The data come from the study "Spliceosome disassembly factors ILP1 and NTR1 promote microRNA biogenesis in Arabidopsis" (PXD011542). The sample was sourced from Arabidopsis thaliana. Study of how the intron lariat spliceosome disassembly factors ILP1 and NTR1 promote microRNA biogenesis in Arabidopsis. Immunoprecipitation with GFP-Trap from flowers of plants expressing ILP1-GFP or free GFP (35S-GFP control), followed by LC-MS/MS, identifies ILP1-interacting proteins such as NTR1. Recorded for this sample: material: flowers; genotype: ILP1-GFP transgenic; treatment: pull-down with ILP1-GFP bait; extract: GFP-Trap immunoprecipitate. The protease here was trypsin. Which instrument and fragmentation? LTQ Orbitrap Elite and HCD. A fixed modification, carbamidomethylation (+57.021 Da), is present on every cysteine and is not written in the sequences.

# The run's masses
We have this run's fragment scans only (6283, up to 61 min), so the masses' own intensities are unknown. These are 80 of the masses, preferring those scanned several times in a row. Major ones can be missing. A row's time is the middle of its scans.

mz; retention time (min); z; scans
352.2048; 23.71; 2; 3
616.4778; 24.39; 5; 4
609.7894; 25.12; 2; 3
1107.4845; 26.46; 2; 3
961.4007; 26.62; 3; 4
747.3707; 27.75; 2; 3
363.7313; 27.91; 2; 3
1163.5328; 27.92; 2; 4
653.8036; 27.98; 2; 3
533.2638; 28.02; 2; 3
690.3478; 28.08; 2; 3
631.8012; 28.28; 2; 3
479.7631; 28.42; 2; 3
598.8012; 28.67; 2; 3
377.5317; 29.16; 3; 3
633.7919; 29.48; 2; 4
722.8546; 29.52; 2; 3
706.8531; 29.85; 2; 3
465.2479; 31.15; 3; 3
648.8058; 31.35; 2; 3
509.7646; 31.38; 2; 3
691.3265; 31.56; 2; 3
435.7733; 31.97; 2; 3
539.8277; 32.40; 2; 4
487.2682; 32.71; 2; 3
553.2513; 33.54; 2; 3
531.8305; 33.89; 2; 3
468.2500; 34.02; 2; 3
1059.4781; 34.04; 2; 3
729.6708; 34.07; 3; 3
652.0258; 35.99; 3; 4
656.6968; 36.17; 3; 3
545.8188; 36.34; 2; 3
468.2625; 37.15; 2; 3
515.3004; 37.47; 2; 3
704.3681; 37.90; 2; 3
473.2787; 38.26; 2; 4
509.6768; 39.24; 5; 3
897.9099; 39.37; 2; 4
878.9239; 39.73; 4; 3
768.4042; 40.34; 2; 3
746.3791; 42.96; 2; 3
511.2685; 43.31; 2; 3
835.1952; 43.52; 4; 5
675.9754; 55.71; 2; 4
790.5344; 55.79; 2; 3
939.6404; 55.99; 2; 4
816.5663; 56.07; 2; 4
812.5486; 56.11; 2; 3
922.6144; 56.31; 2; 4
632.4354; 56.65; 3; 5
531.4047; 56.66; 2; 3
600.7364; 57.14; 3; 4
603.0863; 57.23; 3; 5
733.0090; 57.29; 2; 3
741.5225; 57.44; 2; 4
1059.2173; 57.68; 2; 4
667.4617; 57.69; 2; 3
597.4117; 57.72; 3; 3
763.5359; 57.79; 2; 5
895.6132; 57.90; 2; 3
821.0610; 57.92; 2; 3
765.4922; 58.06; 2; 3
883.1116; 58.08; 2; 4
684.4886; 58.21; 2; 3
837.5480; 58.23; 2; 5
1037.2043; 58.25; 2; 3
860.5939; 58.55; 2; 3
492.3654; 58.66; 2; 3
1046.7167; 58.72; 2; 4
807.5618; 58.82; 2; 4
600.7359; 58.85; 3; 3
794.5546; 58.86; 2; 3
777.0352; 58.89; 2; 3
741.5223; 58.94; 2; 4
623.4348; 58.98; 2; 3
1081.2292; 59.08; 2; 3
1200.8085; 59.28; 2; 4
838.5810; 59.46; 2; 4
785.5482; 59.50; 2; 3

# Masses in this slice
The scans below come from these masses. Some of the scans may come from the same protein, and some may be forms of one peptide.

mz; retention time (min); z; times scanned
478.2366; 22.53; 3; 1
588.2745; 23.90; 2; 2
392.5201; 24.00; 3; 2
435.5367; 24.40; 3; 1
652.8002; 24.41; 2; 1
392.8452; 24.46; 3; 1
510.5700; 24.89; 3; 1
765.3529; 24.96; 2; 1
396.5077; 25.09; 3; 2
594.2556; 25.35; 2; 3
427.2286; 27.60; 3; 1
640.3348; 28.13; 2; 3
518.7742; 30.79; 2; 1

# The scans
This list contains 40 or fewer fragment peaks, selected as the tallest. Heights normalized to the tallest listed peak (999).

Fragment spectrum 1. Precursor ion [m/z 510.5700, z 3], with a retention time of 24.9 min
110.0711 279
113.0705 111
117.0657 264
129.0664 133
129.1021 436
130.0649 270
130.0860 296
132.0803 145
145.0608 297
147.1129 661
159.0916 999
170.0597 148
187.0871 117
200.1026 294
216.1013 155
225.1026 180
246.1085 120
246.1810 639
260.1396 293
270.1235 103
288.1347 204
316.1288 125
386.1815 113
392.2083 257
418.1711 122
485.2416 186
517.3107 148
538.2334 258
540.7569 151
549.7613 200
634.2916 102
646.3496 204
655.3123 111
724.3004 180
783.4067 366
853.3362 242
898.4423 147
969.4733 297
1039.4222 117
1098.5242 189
Explained peaks:
  147.11 y1
  246.18 y2
  517.31 y4
  646.35 y5
  783.41 y6
  392.21 y6++
  898.44 y7
  969.47 y8
  485.24 y8++
  1098.52 y9
  549.76 y9++
  145.06 b2
  246.11 b3
  129.10 y1-H2O
  130.09 y1-NH3
  540.76 y9-H2O++
  634.29 y10-NH3++
  117.07 a2
  260.14 internal TW-CO
  270.12 internal TW-H2O
  288.13 internal TW
  316.13 internal WE
  538.23 internal DHER
  110.07 imm. H
  159.09 imm. W
What it could be:
  SGTWEADHERDVK (99%)
Source protein: Endoribonuclease Dicer homolog 1 (DCL1, Q9SP32)

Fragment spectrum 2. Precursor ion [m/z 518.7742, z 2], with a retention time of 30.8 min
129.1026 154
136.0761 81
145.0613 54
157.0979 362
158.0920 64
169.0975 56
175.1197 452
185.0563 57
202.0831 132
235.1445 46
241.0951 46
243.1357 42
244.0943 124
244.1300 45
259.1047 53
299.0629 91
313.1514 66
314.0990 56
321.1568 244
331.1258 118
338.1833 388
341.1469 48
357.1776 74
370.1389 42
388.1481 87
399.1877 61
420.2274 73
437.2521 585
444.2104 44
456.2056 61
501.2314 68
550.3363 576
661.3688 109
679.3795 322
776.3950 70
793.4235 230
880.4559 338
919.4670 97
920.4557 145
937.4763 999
Explained peaks:
  175.12 y1
  338.18 y2
  437.25 y3
  550.34 y4
  679.38 y5
  793.42 y6
  880.46 y7
  937.48 y8
  157.10 b2
  244.13 b3
  158.09 y1-NH3
  321.16 y2-NH3
  420.23 y3-NH3
  661.37 y5-H2O
  776.40 y6-NH3
  919.47 y8-H2O
  920.46 y8-NH3
  341.15 b4-NH3
  129.10 a2
  145.06 internal GS
  202.08 internal SN
  241.10 internal GSN-H2O
  243.14 internal EL
  244.09 internal NE
  259.10 internal GSN
  331.13 internal SNE
  357.18 internal NEL
  388.15 internal GSNE
  444.21 internal SNEL
  136.08 imm. Y
What it could be:
  VGSNELVYR (99%)
Source protein: Endoribonuclease Dicer homolog 1 (DCL1, Q9SP32)

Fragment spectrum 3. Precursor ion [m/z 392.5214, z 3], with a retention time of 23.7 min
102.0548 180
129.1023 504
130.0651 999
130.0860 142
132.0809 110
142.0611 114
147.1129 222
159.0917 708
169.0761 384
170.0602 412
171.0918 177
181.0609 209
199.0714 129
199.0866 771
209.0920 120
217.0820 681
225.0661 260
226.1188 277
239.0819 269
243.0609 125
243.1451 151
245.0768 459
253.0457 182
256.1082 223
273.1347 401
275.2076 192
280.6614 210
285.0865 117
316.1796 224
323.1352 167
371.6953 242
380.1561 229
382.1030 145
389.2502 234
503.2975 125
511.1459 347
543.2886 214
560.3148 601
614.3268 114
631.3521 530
Explained peaks:
  147.11 y1
  275.21 y2
  389.25 y3
  503.30 y4
  560.31 y5
  280.66 y5++
  631.35 y6
  316.18 y6++
  129.10 y1-H2O
  130.09 y1-NH3
  543.29 y5-NH3
  614.33 y6-NH3
  371.70 y7-H2O++
  273.13 a2
  102.05 imm. E
  159.09 imm. W
What it could be:
  NWDEAGNNKK (90%)
Source protein: Endoribonuclease Dicer homolog 1 (DCL1, Q9SP32)

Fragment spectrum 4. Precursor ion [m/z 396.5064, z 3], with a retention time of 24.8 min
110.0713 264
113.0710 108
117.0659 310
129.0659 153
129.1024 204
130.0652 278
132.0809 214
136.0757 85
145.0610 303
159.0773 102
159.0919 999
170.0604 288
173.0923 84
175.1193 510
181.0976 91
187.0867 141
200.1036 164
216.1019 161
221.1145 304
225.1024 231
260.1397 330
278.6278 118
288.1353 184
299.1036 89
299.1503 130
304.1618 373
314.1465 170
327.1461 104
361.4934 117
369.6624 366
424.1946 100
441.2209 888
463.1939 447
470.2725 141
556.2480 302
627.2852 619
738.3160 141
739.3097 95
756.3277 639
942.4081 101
Relative to scan 1, this peptide measures about 342.19 Da lighter. Recurring here: scan 1's b2. Shifted by that mass, divided by the ion's charge: that scan's y4 to 175.12 (y1 here), y5 to 304.16 (y2 here), y6 to 441.22 (y3 here), y6++ to 221.11 (y3++ here), y7 to 556.25 (y4 here).
Explained peaks:
  175.12 y1
  304.16 y2
  441.22 y3
  221.11 y3++
  556.25 y4
  278.63 y4++
  627.29 y5
  314.15 y5++
  756.33 y6
  942.41 y7
  145.06 b2
  424.19 y3-NH3
  738.32 y6-H2O
  369.66 y6-H2O++
  463.19 y7-NH3++
  117.07 a2
  159.08 internal GT
  260.14 internal TW-CO
  288.14 internal TW
  110.07 imm. H
  159.09 imm. W
What it could be:
  SGTWEADHER (99%)
Source protein: Endoribonuclease Dicer homolog 1 (DCL1, Q9SP32)

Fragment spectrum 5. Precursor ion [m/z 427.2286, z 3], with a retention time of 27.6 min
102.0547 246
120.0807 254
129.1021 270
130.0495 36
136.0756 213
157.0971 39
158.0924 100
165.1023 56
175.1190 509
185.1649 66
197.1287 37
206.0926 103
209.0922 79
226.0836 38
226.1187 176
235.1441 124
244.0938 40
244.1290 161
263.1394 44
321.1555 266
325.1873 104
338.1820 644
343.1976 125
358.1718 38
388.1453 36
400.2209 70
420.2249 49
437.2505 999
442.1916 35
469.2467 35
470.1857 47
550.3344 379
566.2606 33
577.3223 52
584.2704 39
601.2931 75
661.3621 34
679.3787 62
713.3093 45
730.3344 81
Compared with scan 2, this peptide measures about 243.13 Da heavier. The peaks in common include scan 2's y1, y2, y3, y4 and y5. Moved by the same mass: that scan's b2 to 400.22 (b4 here).
Explained peaks:
  175.12 y1
  338.18 y2
  437.25 y3
  550.33 y4
  679.38 y5
  244.13 b2
  343.20 b3
  400.22 b4
  601.29 b6
  730.33 b7
  158.09 y1-NH3
  321.16 y2-NH3
  420.22 y3-NH3
  661.36 y5-H2O
  226.12 b2-H2O
  325.19 b3-H2O
  584.27 b6-NH3
  713.31 b7-NH3
  129.10 internal VG-CO
  157.10 internal VG
  226.08 internal NE-H2O
  235.14 internal VY-CO
  244.09 internal NE
  263.14 internal VY
  358.17 internal VGSN
  388.15 internal GSNE
  102.05 imm. E
  136.08 imm. Y
What it could be:
  DKVGSNELVYR (90%)
Source protein: Endoribonuclease Dicer homolog 1 (DCL1, Q9SP32)

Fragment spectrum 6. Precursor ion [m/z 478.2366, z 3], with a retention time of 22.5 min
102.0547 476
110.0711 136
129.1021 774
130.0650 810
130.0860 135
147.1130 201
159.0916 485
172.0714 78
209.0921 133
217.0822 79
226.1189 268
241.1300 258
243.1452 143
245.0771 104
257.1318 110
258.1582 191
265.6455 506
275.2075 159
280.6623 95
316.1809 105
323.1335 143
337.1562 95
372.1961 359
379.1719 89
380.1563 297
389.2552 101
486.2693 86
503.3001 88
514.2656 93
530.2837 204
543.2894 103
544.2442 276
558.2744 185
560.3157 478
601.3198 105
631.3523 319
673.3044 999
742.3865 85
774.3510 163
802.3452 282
Compared with scan 3, the neutral mass is about 257.15 Da heavier. The peaks in common include that scan's y1, y2, y3, y4, y5, y5++, y6 and y6++.
Explained peaks:
  147.11 y1
  275.21 y2
  389.26 y3
  503.30 y4
  560.32 y5
  280.66 y5++
  631.35 y6
  316.18 y6++
  258.16 b2
  372.20 b3
  558.27 b4
  673.30 b5
  337.16 b5++
  802.35 b6
  129.10 y1-H2O
  130.09 y1-NH3
  486.27 y4-NH3
  543.29 y5-NH3
  742.39 y7-H2O
  241.13 b2-NH3
  530.28 a4
  774.35 a6
  172.07 internal GN
  217.08 internal DE-CO
  243.15 internal NK
  245.08 internal DE
  102.05 imm. E
  159.09 imm. W
What it could be:
  TRNWDEAGNNKK (99%)
Source protein: Endoribonuclease Dicer homolog 1 (DCL1, Q9SP32)

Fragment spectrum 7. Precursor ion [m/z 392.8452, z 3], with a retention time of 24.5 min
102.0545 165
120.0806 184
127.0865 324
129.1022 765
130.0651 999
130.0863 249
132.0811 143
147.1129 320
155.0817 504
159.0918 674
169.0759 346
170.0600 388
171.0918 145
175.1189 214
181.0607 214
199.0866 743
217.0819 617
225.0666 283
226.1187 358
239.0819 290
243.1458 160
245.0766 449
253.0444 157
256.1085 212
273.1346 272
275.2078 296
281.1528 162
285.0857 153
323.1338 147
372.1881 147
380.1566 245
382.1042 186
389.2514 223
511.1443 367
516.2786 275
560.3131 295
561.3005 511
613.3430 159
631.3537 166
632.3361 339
Compared with scan 3, this peptide measures about 0.97 Da heavier. Shared peaks include that scan's y1, y2 and y3. Moved by the same mass, divided by the ion's charge: that scan's y5++ to 281.15, y6 to 632.34.
Explained peaks:
  147.11 y1
  275.21 y2
  389.25 y3
  561.30 y5
  281.15 y5++
  632.34 y6
  129.10 y1-H2O
  130.09 y1-NH3
  372.19 y7-H2O++
  273.13 a2
  102.05 imm. E
  159.09 imm. W
What it could be:
  NWDEAGN[Deamidated]NKK (75%)
  N[Deamidated]WDEAGNNKK (10%)
  NWDEAGNN[Deamidated]KK (5%)
Source protein: Endoribonuclease Dicer homolog 1 (DCL1, Q9SP32)

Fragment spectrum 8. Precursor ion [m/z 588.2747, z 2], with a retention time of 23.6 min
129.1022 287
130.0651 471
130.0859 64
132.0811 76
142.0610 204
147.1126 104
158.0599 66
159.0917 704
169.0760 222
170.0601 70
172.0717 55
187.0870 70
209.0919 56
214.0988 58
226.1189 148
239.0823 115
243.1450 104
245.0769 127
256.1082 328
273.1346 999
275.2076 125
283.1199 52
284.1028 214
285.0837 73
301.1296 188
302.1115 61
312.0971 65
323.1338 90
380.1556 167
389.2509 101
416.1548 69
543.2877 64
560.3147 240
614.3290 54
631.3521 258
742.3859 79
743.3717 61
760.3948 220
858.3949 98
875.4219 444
The same neutral mass as scan 3, at another charge and at about the same time. Shared peaks include scan 3's y1, y2, y3, y5 and y6.
Explained peaks:
  147.11 y1
  275.21 y2
  389.25 y3
  560.31 y5
  631.35 y6
  760.39 y7
  875.42 y8
  301.13 b2
  416.15 b3
  129.10 y1-H2O
  130.09 y1-NH3
  543.29 y5-NH3
  614.33 y6-NH3
  742.39 y7-H2O
  743.37 y7-NH3
  858.39 y8-NH3
  283.12 b2-H2O
  284.10 b2-NH3
  273.13 a2
  172.07 internal GN
  243.15 internal NK
  245.08 internal DE
  302.11 internal WD
  159.09 imm. W
What it could be:
  NWDEAGNNKK (99%)
Source protein: Endoribonuclease Dicer homolog 1 (DCL1, Q9SP32)

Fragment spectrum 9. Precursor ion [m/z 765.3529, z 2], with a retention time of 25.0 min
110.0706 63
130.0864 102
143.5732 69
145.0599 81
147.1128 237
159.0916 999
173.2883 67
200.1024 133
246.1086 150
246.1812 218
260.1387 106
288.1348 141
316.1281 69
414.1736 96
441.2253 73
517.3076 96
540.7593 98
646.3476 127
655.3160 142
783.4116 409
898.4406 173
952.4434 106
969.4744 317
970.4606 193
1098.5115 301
Same neutral mass as scan 1, at another charge and at about the same time. Shared peaks include that scan's y1, y2, y4, y5, y6, y7, y8 and y9.
Explained peaks:
  147.11 y1
  246.18 y2
  517.31 y4
  646.35 y5
  783.41 y6
  898.44 y7
  969.47 y8
  1098.51 y9
  145.06 b2
  246.11 b3
  130.09 y1-NH3
  952.44 y8-NH3
  540.76 y9-H2O++
  414.17 b4-H2O
  260.14 internal TW-CO
  288.13 internal TW
  316.13 internal WE
  110.07 imm. H
  159.09 imm. W
What it could be:
  SGTWEADHERDVK (99%)
Source protein: Endoribonuclease Dicer homolog 1 (DCL1, Q9SP32)

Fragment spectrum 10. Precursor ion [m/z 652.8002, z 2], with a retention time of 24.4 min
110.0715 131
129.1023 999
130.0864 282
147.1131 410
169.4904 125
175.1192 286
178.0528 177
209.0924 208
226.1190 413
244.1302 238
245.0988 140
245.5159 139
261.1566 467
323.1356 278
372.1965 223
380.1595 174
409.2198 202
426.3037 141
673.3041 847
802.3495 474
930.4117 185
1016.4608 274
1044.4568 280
Relative to scan 6, this peptide measures about 128.10 Da lighter. Shared peaks include scan 6's b3, b5, b6 and y1. Moved by the same mass: scan 6's y3 to 261.16 (y2 here).
Explained peaks:
  147.11 y1
  261.16 y2
  372.20 b3
  673.30 b5
  802.35 b6
  930.41 b8
  1044.46 b9
  129.10 y1-H2O
  130.09 y1-NH3
  244.13 y2-NH3
  1016.46 a9
What it could be:
  TRNWDEAGNNK (99%)
Source protein: Endoribonuclease Dicer homolog 1 (DCL1, Q9SP32)

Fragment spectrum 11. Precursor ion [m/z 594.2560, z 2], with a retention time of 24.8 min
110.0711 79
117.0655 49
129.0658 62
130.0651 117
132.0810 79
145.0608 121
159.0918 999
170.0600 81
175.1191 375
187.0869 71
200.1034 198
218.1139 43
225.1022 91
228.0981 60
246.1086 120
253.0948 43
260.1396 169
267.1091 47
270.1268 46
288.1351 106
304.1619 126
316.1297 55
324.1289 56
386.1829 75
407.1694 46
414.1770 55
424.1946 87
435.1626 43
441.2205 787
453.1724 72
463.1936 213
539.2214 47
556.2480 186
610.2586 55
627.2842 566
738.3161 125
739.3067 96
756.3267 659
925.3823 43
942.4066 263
Same neutral mass as scan 4, at another charge and at about the same time. Shared peaks include scan 4's b2, y1, y2, y3, y4, y5, y6 and y7.
Explained peaks:
  175.12 y1
  304.16 y2
  441.22 y3
  556.25 y4
  627.28 y5
  756.33 y6
  942.41 y7
  145.06 b2
  246.11 b3
  424.19 y3-NH3
  539.22 y4-NH3
  610.26 y5-NH3
  738.32 y6-H2O
  739.31 y6-NH3
  925.38 y7-NH3
  463.19 y7-NH3++
  228.10 b3-H2O
  414.18 b4-H2O
  117.07 a2
  218.11 a3
  253.09 internal DH
  260.14 internal TW-CO
  267.11 internal HE
  288.14 internal TW
  316.13 internal WE
  324.13 internal ADH
  453.17 internal EADH
  110.07 imm. H
  159.09 imm. W
What it could be:
  SGTWEADHER (99%)
Source protein: Endoribonuclease Dicer homolog 1 (DCL1, Q9SP32)

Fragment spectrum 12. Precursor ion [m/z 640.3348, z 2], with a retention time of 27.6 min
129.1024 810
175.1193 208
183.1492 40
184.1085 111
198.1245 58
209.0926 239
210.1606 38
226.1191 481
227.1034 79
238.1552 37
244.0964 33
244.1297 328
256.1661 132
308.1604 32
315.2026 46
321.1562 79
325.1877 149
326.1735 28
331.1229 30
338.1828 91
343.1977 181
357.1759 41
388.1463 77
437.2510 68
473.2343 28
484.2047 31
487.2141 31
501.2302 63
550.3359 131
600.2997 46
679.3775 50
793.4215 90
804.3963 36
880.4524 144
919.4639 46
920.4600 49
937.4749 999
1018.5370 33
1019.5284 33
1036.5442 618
Same neutral mass as scan 5, at another charge and at about the same time. Recurring here: scan 5's b2, b3, y1, y2, y3, y4 and y5.
Explained peaks:
  175.12 y1
  338.18 y2
  437.25 y3
  550.34 y4
  679.38 y5
  793.42 y6
  880.45 y7
  937.47 y8
  1036.54 y9
  244.13 b2
  343.20 b3
  321.16 y2-NH3
  919.46 y8-H2O
  1018.54 y9-H2O
  226.12 b2-H2O
  227.10 b2-NH3
  325.19 b3-H2O
  326.17 b3-NH3
  315.20 a3
  331.12 internal SNE
  357.18 internal NEL
  388.15 internal GSNE
  920.46 y8-H2O iso1
What it could be:
  DKVGSNELVYR (99%)
Source protein: Endoribonuclease Dicer homolog 1 (DCL1, Q9SP32)

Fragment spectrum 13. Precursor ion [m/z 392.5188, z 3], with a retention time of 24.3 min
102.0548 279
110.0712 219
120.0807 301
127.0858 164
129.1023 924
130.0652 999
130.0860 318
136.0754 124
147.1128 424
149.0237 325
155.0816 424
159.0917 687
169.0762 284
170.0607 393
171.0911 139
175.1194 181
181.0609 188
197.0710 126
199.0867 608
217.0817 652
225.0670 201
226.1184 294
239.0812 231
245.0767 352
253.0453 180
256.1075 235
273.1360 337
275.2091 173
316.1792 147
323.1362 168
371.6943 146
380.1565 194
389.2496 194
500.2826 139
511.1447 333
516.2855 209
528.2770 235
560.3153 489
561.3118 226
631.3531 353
The same neutral mass as scan 8, in a different charge state. Shared peaks include that scan's y1, y2, y3, y5 and y6.
Explained peaks:
  147.11 y1
  275.21 y2
  389.25 y3
  560.32 y5
  631.35 y6
  316.18 y6++
  129.10 y1-H2O
  130.09 y1-NH3
  371.69 y7-H2O++
  273.14 a2
  102.05 imm. E
  159.09 imm. W
What it could be:
  NWDEAGNNKK (99%)
Source protein: Endoribonuclease Dicer homolog 1 (DCL1, Q9SP32)

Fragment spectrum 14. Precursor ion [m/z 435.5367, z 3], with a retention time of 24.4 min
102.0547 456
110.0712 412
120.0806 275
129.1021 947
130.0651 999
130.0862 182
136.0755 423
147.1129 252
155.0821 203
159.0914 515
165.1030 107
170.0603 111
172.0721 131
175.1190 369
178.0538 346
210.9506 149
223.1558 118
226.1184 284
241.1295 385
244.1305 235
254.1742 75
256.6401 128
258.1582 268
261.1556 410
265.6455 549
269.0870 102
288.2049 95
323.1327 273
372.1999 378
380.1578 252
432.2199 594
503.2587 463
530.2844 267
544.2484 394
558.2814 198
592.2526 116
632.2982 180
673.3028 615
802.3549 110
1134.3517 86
The same neutral mass as scan 10, in a different charge state and at about the same time. The peaks in common include scan 10's b3, b5, b6, y1 and y2.
Explained peaks:
  147.11 y1
  261.16 y2
  432.22 y4
  503.26 y5
  632.30 y6
  258.16 b2
  372.20 b3
  558.28 b4
  673.30 b5
  802.35 b6
  129.10 y1-H2O
  130.09 y1-NH3
  244.13 y2-NH3
  241.13 b2-NH3
  530.28 a4
  102.05 imm. E
  159.09 imm. W
What it could be:
  TRNWDEAGNNK (99%)
Source protein: Endoribonuclease Dicer homolog 1 (DCL1, Q9SP32)

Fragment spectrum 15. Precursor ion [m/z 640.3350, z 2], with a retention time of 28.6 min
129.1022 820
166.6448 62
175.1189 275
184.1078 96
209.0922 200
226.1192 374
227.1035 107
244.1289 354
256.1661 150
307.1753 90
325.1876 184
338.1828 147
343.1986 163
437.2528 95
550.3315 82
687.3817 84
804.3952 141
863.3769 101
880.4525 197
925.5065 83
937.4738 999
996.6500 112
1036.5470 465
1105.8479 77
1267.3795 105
The same precursor as scan 12. The peaks in common include that scan's b3, y1, y2, y3, y4, y7, y8 and y9.
Explained peaks:
  175.12 y1
  338.18 y2
  437.25 y3
  550.33 y4
  880.45 y7
  937.47 y8
  1036.55 y9
  244.13 b2
  343.20 b3
  226.12 b2-H2O
  227.10 b2-NH3
  325.19 b3-H2O
What it could be:
  DKVGSNELVYR (99%)
Source protein: Endoribonuclease Dicer homolog 1 (DCL1, Q9SP32)

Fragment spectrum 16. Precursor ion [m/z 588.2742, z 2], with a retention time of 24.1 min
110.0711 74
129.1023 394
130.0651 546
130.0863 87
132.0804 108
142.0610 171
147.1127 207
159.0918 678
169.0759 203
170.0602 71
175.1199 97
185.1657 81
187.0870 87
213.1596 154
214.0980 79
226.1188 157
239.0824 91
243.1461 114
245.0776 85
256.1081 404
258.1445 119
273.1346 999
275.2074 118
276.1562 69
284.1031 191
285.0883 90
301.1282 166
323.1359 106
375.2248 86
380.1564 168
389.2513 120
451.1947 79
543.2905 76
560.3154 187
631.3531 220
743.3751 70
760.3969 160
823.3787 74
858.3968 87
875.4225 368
The same neutral mass as scan 13, in a different charge state and at about the same time. The peaks in common include that scan's y1, y2, y3, y5 and y6.
Explained peaks:
  147.11 y1
  275.21 y2
  389.25 y3
  560.32 y5
  631.35 y6
  760.40 y7
  875.42 y8
  301.13 b2
  129.10 y1-H2O
  130.09 y1-NH3
  543.29 y5-NH3
  743.38 y7-NH3
  858.40 y8-NH3
  284.10 b2-NH3
  273.13 a2
  243.15 internal NK
  245.08 internal DE
  159.09 imm. W
What it could be:
  NWDEAGNNKK (99%)
Source protein: Endoribonuclease Dicer homolog 1 (DCL1, Q9SP32)

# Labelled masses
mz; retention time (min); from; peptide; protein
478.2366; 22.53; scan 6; TRNWDEAGNNKK; DCL1
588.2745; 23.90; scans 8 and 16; NWDEAGNNKK; DCL1
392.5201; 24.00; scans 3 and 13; NWDEAGNNKK; DCL1
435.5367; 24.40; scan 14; TRNWDEAGNNK; DCL1
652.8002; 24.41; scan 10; TRNWDEAGNNK; DCL1
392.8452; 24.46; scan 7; NWDEAGN[Deamidated]NKK (site uncertain); DCL1
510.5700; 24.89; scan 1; SGTWEADHERDVK; DCL1
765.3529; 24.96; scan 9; SGTWEADHERDVK; DCL1
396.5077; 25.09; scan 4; SGTWEADHER; DCL1
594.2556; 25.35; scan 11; SGTWEADHER; DCL1
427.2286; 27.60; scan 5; DKVGSNELVYR; DCL1
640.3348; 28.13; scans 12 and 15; DKVGSNELVYR; DCL1
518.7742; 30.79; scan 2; VGSNELVYR; DCL1

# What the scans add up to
- Scans 1, 2, 3, 4, 5, 6, 7, 8, 9, 10, 11, 12, 13, 14, 15 and 16: 7 peptides of Endoribonuclease Dicer homolog 1 (DCL1, Q9SP32). These scans cover residues 160-171 and 194-217 of its 1909 residues.